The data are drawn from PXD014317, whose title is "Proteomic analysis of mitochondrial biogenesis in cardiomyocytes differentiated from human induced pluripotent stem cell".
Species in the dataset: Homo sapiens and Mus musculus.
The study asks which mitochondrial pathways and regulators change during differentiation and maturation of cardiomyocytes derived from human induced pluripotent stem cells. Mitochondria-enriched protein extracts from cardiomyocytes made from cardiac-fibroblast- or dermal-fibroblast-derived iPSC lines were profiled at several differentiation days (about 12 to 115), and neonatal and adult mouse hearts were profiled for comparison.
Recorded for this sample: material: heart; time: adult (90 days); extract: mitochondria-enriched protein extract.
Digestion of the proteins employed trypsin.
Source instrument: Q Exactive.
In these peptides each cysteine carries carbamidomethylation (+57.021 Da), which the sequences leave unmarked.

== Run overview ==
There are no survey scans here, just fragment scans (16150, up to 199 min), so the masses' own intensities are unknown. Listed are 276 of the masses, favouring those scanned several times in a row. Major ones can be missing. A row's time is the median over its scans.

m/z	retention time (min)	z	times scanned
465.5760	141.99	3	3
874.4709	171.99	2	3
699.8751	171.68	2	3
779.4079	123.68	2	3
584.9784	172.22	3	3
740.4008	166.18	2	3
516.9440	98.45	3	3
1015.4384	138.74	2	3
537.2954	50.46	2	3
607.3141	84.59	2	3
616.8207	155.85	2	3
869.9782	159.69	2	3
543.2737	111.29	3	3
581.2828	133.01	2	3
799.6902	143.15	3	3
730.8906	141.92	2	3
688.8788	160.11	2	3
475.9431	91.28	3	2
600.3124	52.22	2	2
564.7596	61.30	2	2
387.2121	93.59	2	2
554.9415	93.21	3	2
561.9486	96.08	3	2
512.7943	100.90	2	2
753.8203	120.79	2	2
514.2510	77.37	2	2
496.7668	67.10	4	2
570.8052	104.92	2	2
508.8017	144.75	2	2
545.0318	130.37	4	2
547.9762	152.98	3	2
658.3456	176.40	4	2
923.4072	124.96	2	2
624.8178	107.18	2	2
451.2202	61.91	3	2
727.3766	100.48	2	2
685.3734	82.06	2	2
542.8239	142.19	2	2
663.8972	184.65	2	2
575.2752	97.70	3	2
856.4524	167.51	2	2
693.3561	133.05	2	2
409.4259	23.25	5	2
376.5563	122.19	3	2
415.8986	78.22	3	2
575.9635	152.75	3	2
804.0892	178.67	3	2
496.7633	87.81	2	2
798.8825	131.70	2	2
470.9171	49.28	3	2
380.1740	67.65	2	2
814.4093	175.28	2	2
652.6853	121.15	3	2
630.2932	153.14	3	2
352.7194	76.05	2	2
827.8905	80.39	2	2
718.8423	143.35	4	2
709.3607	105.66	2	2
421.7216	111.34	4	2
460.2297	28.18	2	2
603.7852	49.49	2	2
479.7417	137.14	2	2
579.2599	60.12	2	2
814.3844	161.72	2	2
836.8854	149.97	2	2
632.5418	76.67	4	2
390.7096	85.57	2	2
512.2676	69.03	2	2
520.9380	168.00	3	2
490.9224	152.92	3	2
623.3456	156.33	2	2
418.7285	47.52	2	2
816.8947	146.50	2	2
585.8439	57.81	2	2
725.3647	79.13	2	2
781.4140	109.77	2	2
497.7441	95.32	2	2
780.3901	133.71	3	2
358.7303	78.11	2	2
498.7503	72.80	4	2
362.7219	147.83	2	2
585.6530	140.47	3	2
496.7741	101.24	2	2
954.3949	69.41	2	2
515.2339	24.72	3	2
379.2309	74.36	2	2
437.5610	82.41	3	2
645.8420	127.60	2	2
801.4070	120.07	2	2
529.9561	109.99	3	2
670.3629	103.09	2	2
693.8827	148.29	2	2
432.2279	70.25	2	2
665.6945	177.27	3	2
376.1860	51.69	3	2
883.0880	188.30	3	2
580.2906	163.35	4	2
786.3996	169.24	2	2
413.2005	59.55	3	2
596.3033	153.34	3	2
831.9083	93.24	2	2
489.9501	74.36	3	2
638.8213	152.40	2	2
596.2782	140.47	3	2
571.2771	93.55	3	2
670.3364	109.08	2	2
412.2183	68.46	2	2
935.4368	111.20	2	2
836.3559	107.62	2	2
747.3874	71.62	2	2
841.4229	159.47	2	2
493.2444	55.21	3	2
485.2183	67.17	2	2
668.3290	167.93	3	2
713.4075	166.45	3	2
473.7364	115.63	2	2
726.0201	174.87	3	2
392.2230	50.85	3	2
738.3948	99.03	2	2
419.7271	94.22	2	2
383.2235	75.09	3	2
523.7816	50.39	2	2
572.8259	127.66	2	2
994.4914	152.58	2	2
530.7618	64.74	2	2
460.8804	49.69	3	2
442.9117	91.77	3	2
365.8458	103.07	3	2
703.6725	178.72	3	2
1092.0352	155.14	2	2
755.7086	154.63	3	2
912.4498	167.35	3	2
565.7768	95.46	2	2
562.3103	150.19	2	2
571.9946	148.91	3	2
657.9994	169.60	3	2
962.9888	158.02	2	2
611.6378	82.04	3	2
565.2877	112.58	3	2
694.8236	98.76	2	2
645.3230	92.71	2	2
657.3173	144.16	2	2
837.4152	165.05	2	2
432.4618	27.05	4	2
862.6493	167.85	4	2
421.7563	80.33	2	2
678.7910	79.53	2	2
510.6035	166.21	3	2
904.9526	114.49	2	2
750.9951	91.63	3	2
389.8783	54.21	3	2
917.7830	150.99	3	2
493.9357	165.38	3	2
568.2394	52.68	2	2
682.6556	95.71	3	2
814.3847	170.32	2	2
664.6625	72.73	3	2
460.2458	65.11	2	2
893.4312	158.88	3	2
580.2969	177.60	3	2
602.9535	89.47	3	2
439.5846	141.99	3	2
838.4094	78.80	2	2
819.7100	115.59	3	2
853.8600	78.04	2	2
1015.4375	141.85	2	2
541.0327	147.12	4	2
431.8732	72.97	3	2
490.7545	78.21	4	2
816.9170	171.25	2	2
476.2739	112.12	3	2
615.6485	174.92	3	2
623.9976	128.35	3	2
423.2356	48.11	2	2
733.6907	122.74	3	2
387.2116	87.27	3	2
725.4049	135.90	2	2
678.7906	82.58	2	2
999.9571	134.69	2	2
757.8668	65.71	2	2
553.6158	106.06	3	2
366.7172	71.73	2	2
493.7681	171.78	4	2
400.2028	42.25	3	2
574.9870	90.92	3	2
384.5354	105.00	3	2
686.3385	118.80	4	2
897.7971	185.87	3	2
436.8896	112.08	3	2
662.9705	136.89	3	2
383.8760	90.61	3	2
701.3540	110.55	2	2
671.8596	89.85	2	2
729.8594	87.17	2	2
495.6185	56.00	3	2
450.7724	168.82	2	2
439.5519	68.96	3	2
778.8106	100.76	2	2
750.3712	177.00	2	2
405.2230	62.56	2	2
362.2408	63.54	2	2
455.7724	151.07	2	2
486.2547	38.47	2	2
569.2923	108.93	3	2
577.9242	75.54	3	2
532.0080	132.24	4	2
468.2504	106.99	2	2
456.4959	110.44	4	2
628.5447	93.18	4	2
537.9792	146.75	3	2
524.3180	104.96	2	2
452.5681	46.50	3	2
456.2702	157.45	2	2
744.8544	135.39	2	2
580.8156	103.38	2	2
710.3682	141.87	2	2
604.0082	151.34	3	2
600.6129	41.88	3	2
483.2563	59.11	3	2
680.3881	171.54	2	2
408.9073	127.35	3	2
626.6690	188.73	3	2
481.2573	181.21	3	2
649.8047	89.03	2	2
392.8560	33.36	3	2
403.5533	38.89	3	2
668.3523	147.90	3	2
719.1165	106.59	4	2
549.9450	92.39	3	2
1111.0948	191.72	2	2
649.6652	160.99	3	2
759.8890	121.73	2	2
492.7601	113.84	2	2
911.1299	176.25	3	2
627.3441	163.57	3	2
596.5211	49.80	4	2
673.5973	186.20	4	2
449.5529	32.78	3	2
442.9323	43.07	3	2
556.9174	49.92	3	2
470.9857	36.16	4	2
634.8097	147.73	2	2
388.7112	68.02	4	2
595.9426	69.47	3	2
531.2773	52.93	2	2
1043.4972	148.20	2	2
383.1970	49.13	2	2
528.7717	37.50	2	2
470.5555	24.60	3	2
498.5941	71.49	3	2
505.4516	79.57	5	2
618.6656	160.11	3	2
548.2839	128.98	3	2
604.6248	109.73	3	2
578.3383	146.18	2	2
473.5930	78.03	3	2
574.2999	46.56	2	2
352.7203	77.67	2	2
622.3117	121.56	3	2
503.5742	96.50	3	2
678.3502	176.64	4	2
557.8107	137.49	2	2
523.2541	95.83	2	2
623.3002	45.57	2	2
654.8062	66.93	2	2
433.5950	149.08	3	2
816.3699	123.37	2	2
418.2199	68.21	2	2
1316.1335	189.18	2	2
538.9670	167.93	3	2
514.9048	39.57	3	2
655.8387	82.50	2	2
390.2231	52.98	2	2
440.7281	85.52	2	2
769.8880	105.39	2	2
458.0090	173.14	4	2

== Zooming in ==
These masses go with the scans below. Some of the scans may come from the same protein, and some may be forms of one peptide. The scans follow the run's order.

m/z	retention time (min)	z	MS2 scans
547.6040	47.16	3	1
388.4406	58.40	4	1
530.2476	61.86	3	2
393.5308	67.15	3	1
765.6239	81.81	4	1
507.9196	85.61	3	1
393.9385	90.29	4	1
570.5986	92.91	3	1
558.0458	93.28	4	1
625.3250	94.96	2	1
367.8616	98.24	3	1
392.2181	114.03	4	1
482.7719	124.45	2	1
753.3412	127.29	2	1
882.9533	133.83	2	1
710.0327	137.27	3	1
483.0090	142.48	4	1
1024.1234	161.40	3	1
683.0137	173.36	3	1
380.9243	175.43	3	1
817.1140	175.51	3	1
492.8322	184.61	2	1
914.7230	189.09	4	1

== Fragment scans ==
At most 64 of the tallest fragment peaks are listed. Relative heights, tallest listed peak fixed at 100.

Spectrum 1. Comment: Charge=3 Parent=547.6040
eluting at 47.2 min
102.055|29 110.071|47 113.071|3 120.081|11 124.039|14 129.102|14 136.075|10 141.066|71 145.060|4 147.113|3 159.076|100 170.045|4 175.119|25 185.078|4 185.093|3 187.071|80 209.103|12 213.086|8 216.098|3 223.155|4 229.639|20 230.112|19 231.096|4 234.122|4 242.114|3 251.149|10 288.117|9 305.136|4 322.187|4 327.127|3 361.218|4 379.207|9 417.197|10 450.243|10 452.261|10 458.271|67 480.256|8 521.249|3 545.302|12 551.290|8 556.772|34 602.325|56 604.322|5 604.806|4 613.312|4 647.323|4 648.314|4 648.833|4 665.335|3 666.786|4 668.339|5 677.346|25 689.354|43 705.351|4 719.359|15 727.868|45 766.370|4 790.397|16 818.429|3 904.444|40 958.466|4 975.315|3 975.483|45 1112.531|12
Ion assignments: {"y1": 175.119, "y3": 361.218, "y4": 458.271, "y4++": 229.639, "y5": 545.302, "y6": 602.325, "y7": 689.354, "y8": 790.397, "y9": 904.444, "y10": 975.483, "y11": 1112.531, "y11++": 556.772, "y12++": 613.312, "y13++": 648.833, "y14++": 677.346, "y15++": 727.868, "b2": 187.071, "b3": 288.117, "y10-NH3": 958.466, "y12-NH3++": 604.806, "y14-H2O++": 668.339, "b4-H2O": 327.127, "b7-H2O": 648.314, "b9-H2O++": 417.197, "a2": 159.076, "int(SG)": 145.060, "int(SP)": 185.093, "int(HA)": 209.103, "int(ET-H2O)": 213.086, "int(NT)": 216.098, "int(LH-CO)": 223.155, "int(TGA)": 230.112, "int(ET)": 231.096, "int(GSP)": 242.114, "int(LH)": 251.149, "int(ALH)": 322.187, "int(GALH)": 379.207, "immonium E": 102.055, "immonium H": 110.071}
Top candidate: GETGALHANTSGSPSVR
How sure: 99%
From: Ubiquinone biosynthesis O-methyltransferase, mitochondrial (Coq3, Q8BMS4)

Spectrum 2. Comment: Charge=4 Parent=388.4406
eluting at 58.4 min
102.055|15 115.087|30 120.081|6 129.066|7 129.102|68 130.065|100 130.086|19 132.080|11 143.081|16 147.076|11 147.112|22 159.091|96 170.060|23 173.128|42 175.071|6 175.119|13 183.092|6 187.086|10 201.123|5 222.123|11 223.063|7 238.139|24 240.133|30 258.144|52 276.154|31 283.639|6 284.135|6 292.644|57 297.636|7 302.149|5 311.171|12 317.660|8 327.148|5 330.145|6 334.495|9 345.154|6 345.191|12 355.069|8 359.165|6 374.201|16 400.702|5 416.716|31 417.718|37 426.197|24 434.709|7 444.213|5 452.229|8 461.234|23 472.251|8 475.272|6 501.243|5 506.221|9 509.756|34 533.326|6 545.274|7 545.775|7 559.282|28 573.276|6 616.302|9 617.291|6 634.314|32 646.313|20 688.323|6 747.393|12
Ion assignments: {"y1": 147.112, "y2": 276.154, "y5": 634.314, "y5++": 317.660, "y6": 747.393, "y6++": 374.201, "y7++": 417.718, "y8++": 461.234, "b2": 258.144, "b6++": 359.165, "y1-H2O": 129.102, "y1-NH3": 130.086, "y3-H2O++": 187.086, "y5-H2O": 616.302, "y5-NH3": 617.291, "y8-H2O++": 452.229, "y9-H2O++": 545.274, "b2-H2O": 240.133, "b3-H2O": 311.171, "b4-H2O": 426.197, "a1": 102.055, "int(SS-CO)": 147.076, "int(SL-CO)": 173.128, "int(SS)": 175.071, "int(SL)": 201.123, "int(LSRD)": 472.251, "int(KADW)": 501.243, "immonium W": 159.091, "y9-H2O++ isotope": 545.775}
Top candidate: EKADWSSLSRDEK
How sure: 99%
From: Cytochrome c oxidase subunit 4 isoform 1, mitochondrial (Cox4i1, P19783)

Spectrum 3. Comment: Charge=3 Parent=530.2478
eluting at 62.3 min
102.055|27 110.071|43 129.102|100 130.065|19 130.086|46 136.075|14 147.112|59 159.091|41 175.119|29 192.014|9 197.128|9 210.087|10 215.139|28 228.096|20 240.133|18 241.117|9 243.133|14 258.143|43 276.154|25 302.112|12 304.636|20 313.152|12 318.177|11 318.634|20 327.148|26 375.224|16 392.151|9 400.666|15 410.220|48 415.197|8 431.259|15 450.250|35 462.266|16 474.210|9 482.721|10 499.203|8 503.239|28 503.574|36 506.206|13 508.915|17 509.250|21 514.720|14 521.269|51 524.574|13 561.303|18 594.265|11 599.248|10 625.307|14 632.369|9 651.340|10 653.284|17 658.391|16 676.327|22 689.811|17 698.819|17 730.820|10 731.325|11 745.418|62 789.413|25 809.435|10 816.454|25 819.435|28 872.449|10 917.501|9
Ion assignments: {"y1": 147.112, "y2": 276.154, "y3": 375.224, "y4": 561.303, "y5": 676.327, "y6": 789.413, "y11++": 730.820, "b2": 258.143, "b5": 653.284, "b5++": 327.148, "b6++": 400.666, "b8++": 514.720, "y1-H2O": 129.102, "y1-NH3": 130.086, "y7-CH4SO": 872.449, "y11-CH4SO++": 698.819, "b2-H2O": 240.133, "b2-NH3": 241.117, "b4-NH3": 499.203, "b5-NH3++": 318.634, "b6-NH3++": 392.151, "b8-NH3++": 506.206, "b9-NH3++": 599.248, "precursor-CH4SO+++": 508.915, "precursor-NH3+++": 524.574, "int(IDW)": 415.197, "immonium E": 102.055, "immonium H": 110.071, "immonium W": 159.091, "precursor-CH4SO+++ isotope": 509.250, "y11++ isotope": 731.325}
Top candidate: KEEEHM[Oxidation]IDWVEK
How sure: 99%
From: ATP synthase peripheral stalk subunit b, mitochondrial (Atp5pb, Q9CQQ7)

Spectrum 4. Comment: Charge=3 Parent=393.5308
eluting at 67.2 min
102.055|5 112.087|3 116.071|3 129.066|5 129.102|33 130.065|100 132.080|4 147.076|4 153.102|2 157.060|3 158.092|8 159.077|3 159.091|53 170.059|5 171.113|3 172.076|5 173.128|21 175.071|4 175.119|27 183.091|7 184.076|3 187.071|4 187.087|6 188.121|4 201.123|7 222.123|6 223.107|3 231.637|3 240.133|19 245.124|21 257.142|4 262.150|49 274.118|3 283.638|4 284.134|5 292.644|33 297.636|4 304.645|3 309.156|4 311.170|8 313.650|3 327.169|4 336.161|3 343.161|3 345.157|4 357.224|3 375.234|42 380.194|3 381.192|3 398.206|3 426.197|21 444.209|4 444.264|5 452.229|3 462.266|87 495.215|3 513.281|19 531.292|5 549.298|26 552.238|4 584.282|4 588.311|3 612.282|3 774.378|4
Relative to scan 2, the neutral mass is about 372.16 Da lighter. Moved by the same mass, divided by the ion's charge: that scan's y5 to 262.150 (y2 here), y6 to 375.234 (y3 here), y6++ to 188.121 (y3++ here), y7++ to 231.637 (y4++ here).
Ion assignments: {"y1": 175.119, "y2": 262.150, "y3": 375.234, "y3++": 188.121, "y4": 462.266, "y4++": 231.637, "y5": 549.298, "b4": 444.209, "y1-NH3": 158.092, "y2-NH3": 245.124, "y3-H2O": 357.224, "y5-H2O": 531.292, "b2-H2O": 240.133, "b3-H2O": 311.170, "b4-H2O": 426.197, "b5-H2O": 612.282, "a1": 102.055, "int(SS-CO)": 147.076, "int(SS-H2O)": 157.060, "int(AD-CO)": 159.077, "int(SL-CO)": 173.128, "int(SS)": 175.071, "int(AD)": 187.071, "int(SL)": 201.123, "int(WS)": 274.118, "immonium R-NH3": 112.087, "immonium W": 159.091}
Top candidate: EKADWSSLSR
How sure: 99%
From: Cytochrome c oxidase subunit 4 isoform 1, mitochondrial (Cox4i1, P19783)

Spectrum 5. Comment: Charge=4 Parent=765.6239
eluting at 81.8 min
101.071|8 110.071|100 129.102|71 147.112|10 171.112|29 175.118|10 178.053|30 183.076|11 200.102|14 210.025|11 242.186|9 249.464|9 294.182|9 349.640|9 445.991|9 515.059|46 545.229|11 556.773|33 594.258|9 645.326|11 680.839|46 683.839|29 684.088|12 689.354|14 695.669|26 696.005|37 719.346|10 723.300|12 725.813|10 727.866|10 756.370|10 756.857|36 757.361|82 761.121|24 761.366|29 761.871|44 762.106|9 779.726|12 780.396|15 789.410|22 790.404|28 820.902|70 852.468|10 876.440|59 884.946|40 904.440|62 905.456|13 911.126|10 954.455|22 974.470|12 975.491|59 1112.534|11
Compared with scan 1, the neutral mass is about 1418.68 Da heavier. Recurring here: that scan's y1, y7, y8, y9, y10, y11, y11++ and y15++.
Ion assignments: {"y1": 175.118, "y7": 689.354, "y8": 790.404, "y9": 904.440, "y10": 975.491, "y11": 1112.534, "y11++": 556.773, "y15++": 727.866, "y17++": 820.902, "y18++": 884.946, "y24+++": 779.726, "y27+++": 911.126, "b2": 200.102, "b5": 594.258, "b6": 723.300, "b19++": 974.470, "b20+++": 695.669, "b21+++": 719.346, "b22+++": 757.361, "y18-NH3++": 876.440, "b2-NH3": 183.076, "b10-H2O++": 545.229, "precursor-H2O++++": 761.121, "precursor-NH3++++": 761.366, "int(LK)": 242.186, "immonium Q": 101.071, "immonium H": 110.071, "b20+++ isotope": 696.005}
Top candidate: AQEHQEPAESALKGETGALHANTSGSPSVR
How sure: 90%
From: Ubiquinone biosynthesis O-methyltransferase, mitochondrial (Coq3, Q8BMS4)

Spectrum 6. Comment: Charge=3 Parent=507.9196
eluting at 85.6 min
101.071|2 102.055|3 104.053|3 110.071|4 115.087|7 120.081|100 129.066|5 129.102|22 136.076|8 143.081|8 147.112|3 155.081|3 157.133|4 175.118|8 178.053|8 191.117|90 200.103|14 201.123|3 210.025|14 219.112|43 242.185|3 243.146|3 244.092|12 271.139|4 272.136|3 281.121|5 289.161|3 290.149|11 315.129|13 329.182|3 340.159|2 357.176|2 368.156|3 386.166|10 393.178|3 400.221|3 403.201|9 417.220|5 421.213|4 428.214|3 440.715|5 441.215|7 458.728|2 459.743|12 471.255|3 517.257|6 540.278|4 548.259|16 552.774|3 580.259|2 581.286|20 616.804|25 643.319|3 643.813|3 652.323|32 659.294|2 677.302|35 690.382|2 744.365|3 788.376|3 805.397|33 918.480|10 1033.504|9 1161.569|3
Ion assignments: {"y1": 175.118, "y2": 289.161, "y3": 417.220, "y4": 548.259, "y5": 677.302, "y6": 805.397, "y6++": 403.201, "y7": 918.480, "y7++": 459.743, "y8": 1033.504, "y8++": 517.257, "y9++": 552.774, "y10": 1161.569, "y10++": 581.286, "y11++": 616.804, "y12++": 652.323, "b2": 219.112, "b3": 290.149, "y5-H2O": 659.294, "y6-NH3": 788.376, "y12-H2O++": 643.319, "y12-NH3++": 643.813, "b3-H2O": 272.136, "a2": 191.117, "int(AA-CO)": 115.087, "int(AG)": 129.066, "int(AA)": 143.081, "int(AAG)": 200.103, "int(IK)": 242.185, "int(GAD)": 244.092, "int(AAGA)": 271.139, "int(AGAD)": 315.129, "int(GADI)": 357.176, "immonium Q": 101.071, "immonium E": 102.055, "immonium M": 104.053, "immonium F": 120.081}
Top candidate: AFAAGADIKEMQNR
How sure: 99%
From: Enoyl-CoA hydratase, mitochondrial (Echs1, Q8BH95)

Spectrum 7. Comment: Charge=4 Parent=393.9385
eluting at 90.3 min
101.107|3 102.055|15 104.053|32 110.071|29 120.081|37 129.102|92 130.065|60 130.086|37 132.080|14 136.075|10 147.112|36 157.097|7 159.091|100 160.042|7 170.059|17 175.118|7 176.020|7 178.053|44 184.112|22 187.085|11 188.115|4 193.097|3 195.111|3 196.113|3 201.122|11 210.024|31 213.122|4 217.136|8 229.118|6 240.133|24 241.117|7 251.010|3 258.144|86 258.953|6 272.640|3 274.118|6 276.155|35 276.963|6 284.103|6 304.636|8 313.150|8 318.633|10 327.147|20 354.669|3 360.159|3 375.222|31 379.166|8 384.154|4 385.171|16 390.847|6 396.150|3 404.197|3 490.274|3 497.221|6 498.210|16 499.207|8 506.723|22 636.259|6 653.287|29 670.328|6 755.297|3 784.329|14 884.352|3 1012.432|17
Against scan 3, the neutral mass is about 16.00 Da lighter. The peaks in common include scan 3's b2, b5, b5++, y1, y2 and y3. Moved by the same mass, divided by the ion's charge: that scan's b8++ to 506.723.
Ion assignments: {"y1": 147.112, "y2": 276.155, "y3": 375.222, "y3++": 188.115, "b2": 258.144, "b5": 653.287, "b5++": 327.147, "b6": 784.329, "b8": 1012.432, "b8++": 506.723, "y1-H2O": 129.102, "y1-NH3": 130.086, "y4-NH3++": 272.640, "b2-H2O": 240.133, "b2-NH3": 241.117, "b4-NH3": 499.207, "b5-NH3": 636.259, "b5-NH3++": 318.633, "b6-NH3++": 384.154, "a1": 101.107, "int(ID-CO)": 201.122, "int(ID)": 229.118, "int(MID)": 360.159, "int(EEH)": 396.150, "immonium E": 102.055, "immonium M": 104.053, "immonium H": 110.071, "immonium W": 159.091}
Top candidate: KEEEHMIDWVEK
How sure: 99%
From: ATP synthase peripheral stalk subunit b, mitochondrial (Atp5pb, Q9CQQ7)

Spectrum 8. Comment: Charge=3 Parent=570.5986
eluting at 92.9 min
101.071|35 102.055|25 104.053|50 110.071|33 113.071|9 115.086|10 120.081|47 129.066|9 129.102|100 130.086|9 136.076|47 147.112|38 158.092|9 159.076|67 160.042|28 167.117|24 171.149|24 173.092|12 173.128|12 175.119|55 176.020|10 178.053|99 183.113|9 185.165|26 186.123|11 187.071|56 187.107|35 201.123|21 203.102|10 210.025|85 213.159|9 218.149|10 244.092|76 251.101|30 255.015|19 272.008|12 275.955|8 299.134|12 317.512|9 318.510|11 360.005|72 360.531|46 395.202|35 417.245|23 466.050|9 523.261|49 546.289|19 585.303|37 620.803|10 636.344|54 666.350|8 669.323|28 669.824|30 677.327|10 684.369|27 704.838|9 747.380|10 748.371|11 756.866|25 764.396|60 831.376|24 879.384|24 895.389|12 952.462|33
Ion assignments: {"y1": 175.119, "y3": 417.245, "y4": 546.289, "y5": 677.327, "y7": 879.384, "b2": 186.123, "b7": 585.303, "b8": 684.369, "y1-NH3": 158.092, "b8-H2O": 666.350, "immonium E": 102.055, "immonium M": 104.053}
Top candidate: GKDGVGAVM[Oxidation]DSMELER
How sure: 85%
Alternative assignments: none of these (15%)
From: Elongation factor G, mitochondrial (Gfm1, Q8K0D5)

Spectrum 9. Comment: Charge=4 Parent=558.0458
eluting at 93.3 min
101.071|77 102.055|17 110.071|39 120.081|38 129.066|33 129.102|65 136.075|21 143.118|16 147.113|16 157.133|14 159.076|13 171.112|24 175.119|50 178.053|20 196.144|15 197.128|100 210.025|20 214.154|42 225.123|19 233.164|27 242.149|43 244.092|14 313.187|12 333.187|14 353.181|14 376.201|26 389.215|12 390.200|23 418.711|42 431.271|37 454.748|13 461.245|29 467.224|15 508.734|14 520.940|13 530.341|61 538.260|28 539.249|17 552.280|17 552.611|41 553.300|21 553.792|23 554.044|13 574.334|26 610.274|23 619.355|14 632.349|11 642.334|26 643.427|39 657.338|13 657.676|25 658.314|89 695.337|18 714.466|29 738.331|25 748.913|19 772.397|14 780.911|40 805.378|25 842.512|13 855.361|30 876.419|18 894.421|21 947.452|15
Ion assignments: {"y1": 175.119, "y3": 431.271, "y4": 530.341, "y5": 643.427, "y6": 714.466, "y7": 842.512, "y13++": 780.911, "y13+++": 520.940, "b2": 242.149, "y13-CH4SO++": 748.913, "y13-NH3++": 772.397, "b2-NH3": 225.123, "b3-NH3": 353.181, "b4-H2O": 467.224, "b5-H2O": 538.260, "b5-NH3": 539.249, "a1": 101.071, "a2": 214.154, "precursor-NH3++++": 553.792, "int(QAL)": 313.187, "immonium E": 102.055, "precursor-NH3++++ isotope": 554.044}
Top candidate: QIQDAIDM[Oxidation]EKAQQALVQKR
How sure: 90%
From: ATP synthase peripheral stalk subunit b, mitochondrial (Atp5pb, Q9CQQ7)
Likely interfering peptide: RLWADHGVQACFGR, charge 3, m/z 558.27; its peaks: y5 610.274, b5 642.334, y6 738.331, y8 894.421

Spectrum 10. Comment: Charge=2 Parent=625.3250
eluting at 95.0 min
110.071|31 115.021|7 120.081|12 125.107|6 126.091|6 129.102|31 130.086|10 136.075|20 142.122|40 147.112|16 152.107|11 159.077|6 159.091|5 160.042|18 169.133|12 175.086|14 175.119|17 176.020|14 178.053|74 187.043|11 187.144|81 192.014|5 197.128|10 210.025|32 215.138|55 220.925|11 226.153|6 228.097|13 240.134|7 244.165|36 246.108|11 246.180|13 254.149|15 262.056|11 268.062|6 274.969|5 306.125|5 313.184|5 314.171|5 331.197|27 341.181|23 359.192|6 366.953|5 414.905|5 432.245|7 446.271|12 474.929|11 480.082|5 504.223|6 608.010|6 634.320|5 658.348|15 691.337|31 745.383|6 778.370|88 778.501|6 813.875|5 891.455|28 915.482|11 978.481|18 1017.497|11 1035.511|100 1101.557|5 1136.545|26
Ion assignments: {"y1": 147.112, "y5": 691.337, "y7": 891.455, "y8": 978.481, "y9": 1035.511, "y10": 1136.545, "b2": 215.138, "b4": 359.192, "y1-H2O": 129.102, "y1-NH3": 130.086, "y9-H2O": 1017.497, "b2-H2O": 197.128, "b3-H2O": 254.149, "b4-H2O": 341.181, "a2": 187.144, "a3": 244.165, "a4": 331.197, "int(TGS-H2O)": 228.097, "int(TGS)": 246.108, "immonium W": 159.091}
Top candidate: LTGSSLDRWSK
How sure: 90%
From: Uncharacterized protein KIAA0825 homolog (Q3UPC7)

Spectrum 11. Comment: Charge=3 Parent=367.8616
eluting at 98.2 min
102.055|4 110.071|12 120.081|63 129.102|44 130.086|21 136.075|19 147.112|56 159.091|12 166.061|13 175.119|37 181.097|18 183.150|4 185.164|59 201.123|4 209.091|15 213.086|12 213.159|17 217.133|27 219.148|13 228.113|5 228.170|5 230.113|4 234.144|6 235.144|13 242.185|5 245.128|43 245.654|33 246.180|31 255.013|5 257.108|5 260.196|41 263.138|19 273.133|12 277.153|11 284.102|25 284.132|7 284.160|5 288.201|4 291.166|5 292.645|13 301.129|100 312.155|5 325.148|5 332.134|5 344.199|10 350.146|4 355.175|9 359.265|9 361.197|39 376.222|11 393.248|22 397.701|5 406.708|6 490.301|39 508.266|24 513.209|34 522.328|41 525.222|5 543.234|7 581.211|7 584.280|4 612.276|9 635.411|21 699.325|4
Ion assignments: {"y1": 147.112, "y2": 246.180, "y3": 393.248, "y4": 490.301, "y4++": 245.654, "b2": 301.129, "b4": 513.209, "b4++": 257.108, "b5": 612.276, "y1-H2O": 129.102, "y1-NH3": 130.086, "y2-H2O": 228.170, "y3-NH3": 376.222, "a2": 273.133, "a5": 584.280, "int(PD)": 213.086, "int(PF-CO)": 217.133, "int(PF)": 245.128, "int(PDV)": 312.155, "int(HPD)": 350.146, "immonium H": 110.071, "immonium F": 120.081, "immonium Y": 136.075}
Top candidate: YHPDVPFVK
How sure: 99%
From: Band 3 anion transport protein (Slc4a1, P04919)

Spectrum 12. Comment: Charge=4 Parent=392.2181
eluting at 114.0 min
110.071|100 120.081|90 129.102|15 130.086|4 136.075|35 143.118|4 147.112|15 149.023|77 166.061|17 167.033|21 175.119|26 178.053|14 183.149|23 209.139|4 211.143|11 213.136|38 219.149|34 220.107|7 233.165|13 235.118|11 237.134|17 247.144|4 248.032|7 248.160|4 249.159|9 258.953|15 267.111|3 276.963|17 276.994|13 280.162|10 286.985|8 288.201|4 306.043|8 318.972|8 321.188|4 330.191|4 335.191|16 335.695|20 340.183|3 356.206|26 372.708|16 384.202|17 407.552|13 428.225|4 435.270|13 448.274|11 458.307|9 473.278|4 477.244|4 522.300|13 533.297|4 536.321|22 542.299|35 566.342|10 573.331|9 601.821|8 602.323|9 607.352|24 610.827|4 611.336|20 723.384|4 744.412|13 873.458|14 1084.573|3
Ion assignments: {"y1": 175.119, "y2": 288.201, "y3": 435.270, "y4": 536.321, "y5": 607.352, "y6": 744.412, "y6++": 372.708, "y7": 873.458, "y9++": 542.299, "y10++": 610.827, "y10+++": 407.552, "b2": 247.144, "y7-H2O++": 428.225, "y9-H2O++": 533.297, "y10-H2O++": 601.821, "y10-NH3++": 602.323, "a2": 219.149, "int(PL-CO)": 183.149, "int(VH-CO)": 209.139, "int(PL)": 211.143, "int(HP)": 235.118, "int(VH)": 237.134, "int(PLE)": 340.183, "int(FVH)": 384.202, "int(HPLE)": 477.244, "immonium H": 110.071, "immonium F": 120.081}
Top candidate: VFVHPLEHATFLR
How sure: 99%
From: Alpha-sarcoglycan (Sgca, P82350)

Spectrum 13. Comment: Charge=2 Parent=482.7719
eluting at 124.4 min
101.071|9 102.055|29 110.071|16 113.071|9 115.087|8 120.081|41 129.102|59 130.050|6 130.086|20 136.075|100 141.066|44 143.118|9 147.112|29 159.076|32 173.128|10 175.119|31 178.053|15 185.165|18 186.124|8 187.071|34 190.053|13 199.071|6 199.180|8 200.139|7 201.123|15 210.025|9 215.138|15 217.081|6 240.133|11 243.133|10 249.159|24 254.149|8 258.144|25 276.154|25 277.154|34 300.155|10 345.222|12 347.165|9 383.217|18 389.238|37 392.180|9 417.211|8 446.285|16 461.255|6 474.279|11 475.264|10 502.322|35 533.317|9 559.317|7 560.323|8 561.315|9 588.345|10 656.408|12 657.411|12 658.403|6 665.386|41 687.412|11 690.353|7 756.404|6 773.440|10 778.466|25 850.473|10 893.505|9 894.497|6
Ion assignments: {"y1": 147.112, "y2": 276.154, "y3": 389.238, "y4": 502.322, "y5": 665.386, "y6": 778.466, "b2": 187.071, "b3": 300.155, "y1-H2O": 129.102, "y1-NH3": 130.086, "y2-H2O": 258.144, "a2": 159.076, "int(DLY)": 392.180, "immonium E": 102.055, "immonium Y": 136.075}
Top candidate: ADLYILEK
How sure: 99%
From: Transcription elongation factor, mitochondrial (Tefm, Q5SSK3)

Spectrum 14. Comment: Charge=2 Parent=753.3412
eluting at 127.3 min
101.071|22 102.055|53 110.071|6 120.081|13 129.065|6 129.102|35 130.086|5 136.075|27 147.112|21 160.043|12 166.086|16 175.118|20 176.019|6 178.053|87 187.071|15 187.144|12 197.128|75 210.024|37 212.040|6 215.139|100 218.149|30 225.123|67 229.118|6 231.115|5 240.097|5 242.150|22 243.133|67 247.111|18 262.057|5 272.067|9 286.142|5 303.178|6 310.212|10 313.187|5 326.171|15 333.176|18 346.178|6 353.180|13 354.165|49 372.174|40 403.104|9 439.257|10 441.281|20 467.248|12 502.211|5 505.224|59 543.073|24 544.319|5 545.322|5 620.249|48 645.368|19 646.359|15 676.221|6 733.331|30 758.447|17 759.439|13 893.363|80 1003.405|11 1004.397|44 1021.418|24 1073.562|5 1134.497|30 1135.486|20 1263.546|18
Ion assignments: {"y1": 147.112, "y2": 218.149, "y3": 333.176, "y5": 505.224, "y6": 620.249, "y7": 733.331, "y8": 893.363, "y9": 1021.418, "y10": 1134.497, "y11": 1263.546, "b2": 243.133, "b3": 372.174, "y1-H2O": 129.102, "y1-NH3": 130.086, "y9-H2O": 1003.405, "y9-NH3": 1004.397, "y9-H2O++": 502.211, "b2-H2O": 225.123, "b3-H2O": 354.165, "b4-H2O": 467.248, "a1": 102.055, "a2": 215.139, "int(DA)": 187.071, "int(LD)": 229.118, "int(LQ)": 242.150, "immonium Q": 101.071}
Top candidate: ELELQCLDGDDAK
How sure: 99%
From: Band 3 anion transport protein (Slc4a1, P04919)

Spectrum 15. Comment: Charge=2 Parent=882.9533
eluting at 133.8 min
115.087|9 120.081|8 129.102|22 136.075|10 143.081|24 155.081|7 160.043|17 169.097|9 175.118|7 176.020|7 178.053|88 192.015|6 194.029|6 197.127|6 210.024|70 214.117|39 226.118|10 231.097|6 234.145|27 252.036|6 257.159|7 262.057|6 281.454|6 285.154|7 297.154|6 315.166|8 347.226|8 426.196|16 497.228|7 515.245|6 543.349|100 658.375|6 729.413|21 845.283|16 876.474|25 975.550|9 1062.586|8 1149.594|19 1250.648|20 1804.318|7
Ion assignments: {"y2": 234.145, "y3": 347.226, "y5": 543.349, "y6": 658.375, "y7": 729.413, "y8": 876.474, "y9": 975.550, "y10": 1062.586, "y11": 1149.594, "y12": 1250.648, "b2": 143.081, "b3": 214.117, "b4": 285.154, "b6": 515.245, "y1-H2O": 129.102, "b6-H2O": 497.228, "a2": 115.087, "a4": 257.159, "int(PV)": 197.127, "int(TE)": 231.097, "int(AAAT)": 315.166, "immonium F": 120.081}
Top candidate: AAAATETSSVFADPVISK
How sure: 99%
From: Small ribosomal subunit protein uS7m (Mrps7, Q80X85)

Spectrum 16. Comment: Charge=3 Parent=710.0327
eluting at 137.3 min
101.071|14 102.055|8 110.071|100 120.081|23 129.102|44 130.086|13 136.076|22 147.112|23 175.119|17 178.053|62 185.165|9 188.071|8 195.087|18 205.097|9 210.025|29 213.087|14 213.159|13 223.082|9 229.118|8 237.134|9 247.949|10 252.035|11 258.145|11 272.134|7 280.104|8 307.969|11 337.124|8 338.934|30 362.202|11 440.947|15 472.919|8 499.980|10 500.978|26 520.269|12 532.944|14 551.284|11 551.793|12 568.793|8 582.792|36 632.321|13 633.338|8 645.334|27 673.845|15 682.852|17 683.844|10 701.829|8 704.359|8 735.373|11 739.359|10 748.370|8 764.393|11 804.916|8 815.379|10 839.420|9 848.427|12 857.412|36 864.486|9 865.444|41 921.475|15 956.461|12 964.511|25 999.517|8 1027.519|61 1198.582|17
Ion assignments: {"y1": 147.112, "y3": 362.202, "y5": 520.269, "y7": 764.393, "y8": 865.444, "y9": 964.511, "y10++": 551.284, "b2": 272.134, "b5": 645.334, "b7": 857.412, "b9": 1027.519, "b10++": 582.792, "b11++": 632.321, "b12++": 682.852, "b13++": 748.370, "b14++": 804.916, "b15++": 848.427, "y1-H2O": 129.102, "y1-NH3": 130.086, "y2-NH3": 258.145, "b12-H2O++": 673.845, "b13-H2O++": 739.359, "a9": 999.517, "precursor-NH3+++": 704.359, "int(PD)": 213.087, "int(HV)": 237.134, "immonium Q": 101.071, "immonium H": 110.071, "immonium Y": 136.076}
Top candidate: RDYPLPDVAHVTMLSASQK
How sure: 99%
From: Cytochrome c oxidase subunit 4 isoform 1, mitochondrial (Cox4i1, P19783)

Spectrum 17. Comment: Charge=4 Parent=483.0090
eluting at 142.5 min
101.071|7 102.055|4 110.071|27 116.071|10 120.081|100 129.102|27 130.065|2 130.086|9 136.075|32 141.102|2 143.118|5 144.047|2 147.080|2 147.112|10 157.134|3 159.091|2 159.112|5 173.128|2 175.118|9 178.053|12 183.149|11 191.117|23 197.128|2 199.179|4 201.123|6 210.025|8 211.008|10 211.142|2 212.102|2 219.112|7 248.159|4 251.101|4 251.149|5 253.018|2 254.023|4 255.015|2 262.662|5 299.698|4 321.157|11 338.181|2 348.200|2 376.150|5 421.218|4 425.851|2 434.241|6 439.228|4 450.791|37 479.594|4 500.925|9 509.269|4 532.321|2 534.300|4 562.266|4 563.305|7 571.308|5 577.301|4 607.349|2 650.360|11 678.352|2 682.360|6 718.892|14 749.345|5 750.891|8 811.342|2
Ion assignments: {"y1": 175.118, "y4": 532.321, "y7++": 450.791, "y11++": 682.360, "y12++": 750.891, "y12+++": 500.925, "b2": 219.112, "y11-CH4SO++": 650.360, "y12-CH4SO++": 718.892, "a2": 191.117, "int(PL-CO)": 183.149, "int(VP)": 197.128, "int(PL)": 211.142, "int(LH)": 251.149, "int(LHS)": 338.181, "int(PLH)": 348.200, "immonium H": 110.071, "immonium F": 120.081}
Top candidate: FAPLHSM[Oxidation]NDLRVPFIR
How sure: 90%
From: Ubiquinone biosynthesis O-methyltransferase, mitochondrial (Coq3, Q8BMS4)

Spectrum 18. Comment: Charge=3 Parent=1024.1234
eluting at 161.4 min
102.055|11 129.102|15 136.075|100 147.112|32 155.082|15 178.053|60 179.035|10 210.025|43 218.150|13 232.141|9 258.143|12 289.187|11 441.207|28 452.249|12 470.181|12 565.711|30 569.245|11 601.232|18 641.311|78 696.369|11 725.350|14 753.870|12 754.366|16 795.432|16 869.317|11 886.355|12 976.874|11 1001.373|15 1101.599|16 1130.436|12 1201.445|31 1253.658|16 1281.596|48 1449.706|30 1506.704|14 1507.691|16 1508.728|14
Ion assignments: {"y1": 147.112, "y6": 754.366, "y11": 1281.596, "y11++": 641.311, "y13": 1449.706, "y13++": 725.350, "y14": 1506.704, "y14++": 753.870, "b4": 470.181, "b5": 569.245, "b8": 886.355, "b9": 1001.373, "b10": 1130.436, "b10++": 565.711, "b11": 1201.445, "b11++": 601.232, "y1-H2O": 129.102, "y2-H2O": 258.143, "b8-NH3": 869.317, "int(GP)": 155.082, "int(PSQQ)": 441.207, "immonium E": 102.055, "immonium Y": 136.075}
Top candidate: NSMHVDMADEAYSIGPAPSQQSYLAMEK
How sure: 90%
From: Methylcrotonoyl-CoA carboxylase subunit alpha, mitochondrial (Mccc1, Q99MR8)
Likely interfering peptide: KGFSYLVTATTTVGVAYAAK, charge 2, m/z 1024.55; its peaks: y2 218.150, y3 289.187, y4 452.249, b6 696.369, b7 795.432, y13 1253.658

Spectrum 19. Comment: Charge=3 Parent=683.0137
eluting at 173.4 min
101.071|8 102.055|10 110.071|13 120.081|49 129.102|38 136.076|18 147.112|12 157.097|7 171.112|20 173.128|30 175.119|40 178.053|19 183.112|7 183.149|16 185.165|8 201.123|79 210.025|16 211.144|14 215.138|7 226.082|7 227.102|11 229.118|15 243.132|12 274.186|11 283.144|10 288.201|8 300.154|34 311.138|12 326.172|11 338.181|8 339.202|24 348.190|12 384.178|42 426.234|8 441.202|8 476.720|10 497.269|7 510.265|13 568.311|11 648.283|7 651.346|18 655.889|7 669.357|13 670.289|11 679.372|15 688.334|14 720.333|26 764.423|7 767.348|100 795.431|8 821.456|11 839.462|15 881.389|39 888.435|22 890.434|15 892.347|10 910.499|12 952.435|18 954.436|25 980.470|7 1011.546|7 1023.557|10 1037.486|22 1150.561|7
Ion assignments: {"y1": 175.119, "y2": 338.181, "y4": 510.265, "y5": 670.289, "y6": 767.348, "y6++": 384.178, "y7": 881.389, "y7++": 441.202, "y8": 980.470, "y9": 1037.486, "y10": 1150.561, "b2": 229.118, "b3": 326.172, "y13-H2O++": 688.334, "a2": 201.123, "int(PLQ)": 339.202, "int(PLQS)": 426.234, "int(PLQSA)": 497.269, "int(PLQSAA)": 568.311, "immonium Q": 101.071, "immonium Y": 136.076}
Top candidate: DIPLQSAATLGVNPCTAYR
How sure: 99%
From: Enoyl-[acyl-carrier-protein] reductase, mitochondrial (Mecr, Q9DCS3)

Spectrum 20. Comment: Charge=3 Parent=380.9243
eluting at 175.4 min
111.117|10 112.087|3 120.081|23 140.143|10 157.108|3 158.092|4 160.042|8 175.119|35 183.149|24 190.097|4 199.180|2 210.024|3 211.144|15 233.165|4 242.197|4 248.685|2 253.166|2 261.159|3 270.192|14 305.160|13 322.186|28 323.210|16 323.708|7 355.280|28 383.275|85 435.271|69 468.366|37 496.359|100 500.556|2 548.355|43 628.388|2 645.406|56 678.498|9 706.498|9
Ion assignments: {"y1": 175.119, "y2": 322.186, "y3": 435.271, "y4": 548.355, "y5": 645.406, "y5++": 323.210, "b2": 270.192, "b3": 383.275, "b4": 496.359, "b4++": 248.685, "b6": 706.498, "y1-H2O": 157.108, "y1-NH3": 158.092, "y2-NH3": 305.160, "b2-NH3": 253.166, "a2": 242.197, "a3": 355.280, "a4": 468.366, "a6": 678.498, "int(LP-CO)": 183.149, "int(LP)": 211.144, "int(IF-CO)": 233.165, "int(IF)": 261.159, "immonium R-NH3": 112.087, "immonium F": 120.081}
Top candidate: RLILPLIFR
How sure: 99%
From: Band 3 anion transport protein (Slc4a1, P04919)

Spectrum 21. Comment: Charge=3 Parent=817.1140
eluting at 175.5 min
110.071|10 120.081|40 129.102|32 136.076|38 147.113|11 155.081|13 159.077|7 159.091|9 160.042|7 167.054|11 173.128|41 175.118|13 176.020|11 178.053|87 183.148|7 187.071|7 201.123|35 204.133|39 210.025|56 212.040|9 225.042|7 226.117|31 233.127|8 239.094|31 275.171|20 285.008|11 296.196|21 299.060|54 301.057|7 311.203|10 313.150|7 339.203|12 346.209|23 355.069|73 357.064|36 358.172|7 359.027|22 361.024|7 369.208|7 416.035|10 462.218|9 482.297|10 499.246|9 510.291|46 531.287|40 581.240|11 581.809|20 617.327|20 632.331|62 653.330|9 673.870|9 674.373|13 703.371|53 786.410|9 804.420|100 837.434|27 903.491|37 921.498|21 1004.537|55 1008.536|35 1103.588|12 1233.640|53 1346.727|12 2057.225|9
Ion assignments: {"y1": 147.113, "y2": 204.133, "y3": 275.171, "y4": 346.209, "y6": 531.287, "y7": 632.331, "y8": 703.371, "y9": 804.420, "y10": 903.491, "y11": 1004.537, "y12": 1103.588, "b5": 510.291, "b10": 921.498, "b11": 1008.536, "b14": 1233.640, "b15": 1346.727, "y1-H2O": 129.102, "y9-H2O": 786.410, "a5": 482.297, "int(GP)": 155.081, "int(AS)": 159.077, "int(VT-CO)": 173.128, "int(EG)": 187.071, "int(VT)": 201.123, "int(PGA)": 226.117, "int(PASG)": 313.150, "int(PGAI)": 339.203, "int(ATGQ)": 358.172}
Top candidate: LEGPLPASGVSPGAIVTVTATGQAAGK
How sure: 99%
From: Iron-sulfur cluster assembly factor IBA57, mitochondrial (Iba57, Q8CAK1)

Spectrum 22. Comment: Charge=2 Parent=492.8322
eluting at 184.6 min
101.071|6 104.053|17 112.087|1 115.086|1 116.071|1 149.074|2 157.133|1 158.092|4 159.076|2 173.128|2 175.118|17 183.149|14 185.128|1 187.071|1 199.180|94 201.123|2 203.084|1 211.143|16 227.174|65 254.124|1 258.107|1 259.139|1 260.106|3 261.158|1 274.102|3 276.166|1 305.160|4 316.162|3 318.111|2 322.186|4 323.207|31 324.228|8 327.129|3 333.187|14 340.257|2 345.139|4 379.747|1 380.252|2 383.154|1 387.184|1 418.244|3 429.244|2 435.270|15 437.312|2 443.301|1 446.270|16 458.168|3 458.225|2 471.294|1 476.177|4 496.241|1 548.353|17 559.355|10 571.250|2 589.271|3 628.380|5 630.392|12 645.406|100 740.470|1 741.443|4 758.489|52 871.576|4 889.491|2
Relative to scan 20, this peptide measures about 156.10 Da lighter. Recurring here: scan 20's y1, y2, y3, y4, y5 and y5++. Moved by the same mass: that scan's b3 to 227.174 (b2 here), b4 to 340.257 (b3 here).
Ion assignments: {"y1": 175.118, "y2": 322.186, "y3": 435.270, "y4": 548.353, "y5": 645.406, "y5++": 323.207, "y6": 758.489, "y6++": 379.747, "y7": 871.576, "b2": 227.174, "b3": 340.257, "b4": 437.312, "y1-NH3": 158.092, "y2-NH3": 305.160, "y3-NH3": 418.244, "y5-NH3": 628.380, "a2": 199.180, "int(LP-CO)": 183.149, "int(LP)": 211.143, "int(IF)": 261.158, "int(ILP)": 324.228, "int(PLIF)": 471.294, "immonium R-NH3": 112.087}
Top candidate: LILPLIFR
How sure: 99%
From: Band 3 anion transport protein (Slc4a1, P04919)

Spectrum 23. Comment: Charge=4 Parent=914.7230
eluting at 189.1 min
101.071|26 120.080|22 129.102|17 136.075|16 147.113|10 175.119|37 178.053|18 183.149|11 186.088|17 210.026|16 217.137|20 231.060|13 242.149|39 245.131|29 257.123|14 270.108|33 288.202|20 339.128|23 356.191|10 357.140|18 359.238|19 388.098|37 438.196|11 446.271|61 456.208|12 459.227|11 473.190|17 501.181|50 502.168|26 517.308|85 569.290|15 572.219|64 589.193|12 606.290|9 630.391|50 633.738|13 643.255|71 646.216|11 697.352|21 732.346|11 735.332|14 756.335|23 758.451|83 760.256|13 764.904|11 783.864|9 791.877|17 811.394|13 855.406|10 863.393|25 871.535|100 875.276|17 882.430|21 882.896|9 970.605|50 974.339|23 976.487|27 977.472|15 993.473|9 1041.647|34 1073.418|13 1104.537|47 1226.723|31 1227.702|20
Ion assignments: {"y1": 175.119, "y2": 288.202, "y3": 359.238, "y4": 446.271, "y5": 517.308, "y6": 630.391, "y7": 758.451, "y8": 871.535, "y9": 970.605, "y10": 1041.647, "y12": 1226.723, "b2": 245.131, "b4": 459.227, "b5": 606.290, "b6": 735.332, "b7": 863.393, "b8": 976.487, "b9": 1104.537, "a2": 217.137, "int(NA)": 186.088, "int(QL)": 242.149, "int(GQA)": 257.123, "int(PGD)": 270.108, "int(IQN)": 356.191, "int(PGDS)": 357.140, "int(PGDSV)": 456.208, "int(PGDSVI)": 569.290, "immonium Q": 101.071, "immonium F": 120.080}
Top candidate: MLVDFEQLQPGDSVIQNASNSGVGQAVIQIASALR
How sure: 99%
From: Enoyl-[acyl-carrier-protein] reductase, mitochondrial (Mecr, Q9DCS3)

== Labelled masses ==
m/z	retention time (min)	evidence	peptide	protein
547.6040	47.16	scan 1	GETGALHANTSGSPSVR	Coq3
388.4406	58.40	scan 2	EKADWSSLSRDEK	Cox4i1
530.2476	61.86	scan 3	KEEEHM[Oxidation]IDWVEK	Atp5pb
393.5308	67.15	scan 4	EKADWSSLSR	Cox4i1
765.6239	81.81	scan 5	AQEHQEPAESALKGETGALHANTSGSPSVR	Coq3
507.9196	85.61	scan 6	AFAAGADIKEMQNR	Echs1
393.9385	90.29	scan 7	KEEEHMIDWVEK	Atp5pb
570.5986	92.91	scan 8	GKDGVGAVM[Oxidation]DSMELER	Gfm1
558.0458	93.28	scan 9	QIQDAIDM[Oxidation]EKAQQALVQKR	Atp5pb
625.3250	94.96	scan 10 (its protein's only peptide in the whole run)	LTGSSLDRWSK	Uncharacterized protein KIAA0825 homolog (Q3UPC7) (rests on one peptide)
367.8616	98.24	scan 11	YHPDVPFVK	Slc4a1
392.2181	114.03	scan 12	VFVHPLEHATFLR	Sgca
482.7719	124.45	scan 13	ADLYILEK	Tefm
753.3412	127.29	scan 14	ELELQCLDGDDAK	Slc4a1
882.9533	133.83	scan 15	AAAATETSSVFADPVISK	Mrps7
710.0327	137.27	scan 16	RDYPLPDVAHVTMLSASQK	Cox4i1
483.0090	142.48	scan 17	FAPLHSM[Oxidation]NDLRVPFIR	Coq3
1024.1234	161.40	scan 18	NSMHVDMADEAYSIGPAPSQQSYLAMEK	Mccc1
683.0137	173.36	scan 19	DIPLQSAATLGVNPCTAYR	Mecr
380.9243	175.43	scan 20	RLILPLIFR	Slc4a1
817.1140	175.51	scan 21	LEGPLPASGVSPGAIVTVTATGQAAGK	Iba57
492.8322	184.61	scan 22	LILPLIFR	Slc4a1
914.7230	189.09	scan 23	MLVDFEQLQPGDSVIQNASNSGVGQAVIQIASALR	Mecr

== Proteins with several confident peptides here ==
- Scans 1, 5 and 17: 3 peptides of Ubiquinone biosynthesis O-methyltransferase, mitochondrial (Coq3, Q8BMS4). These scans cover residues 115-130 and 336-365 of its 370 residues.
- Scans 2, 4 and 16: 3 peptides of Cytochrome c oxidase subunit 4 isoform 1, mitochondrial (Cox4i1, P19783). These scans cover residues 42-60 and 66-78 of its 169 residues.
- Scans 3, 7 and 9: 2 peptides of ATP synthase peripheral stalk subunit b, mitochondrial (Atp5pb, Q9CQQ7). These scans cover residues 145-163 and 210-221 of its 256 residues.
- Scans 11, 14, 20 and 22: 4 peptides of Band 3 anion transport protein (Slc4a1, P04919). These scans cover residues 836-844 and 889-910 of its 929 residues.
- Scans 19 and 23: 2 peptides of Enoyl-[acyl-carrier-protein] reductase, mitochondrial (Mecr, Q9DCS3). These scans cover residues 155-208 of its 373 residues.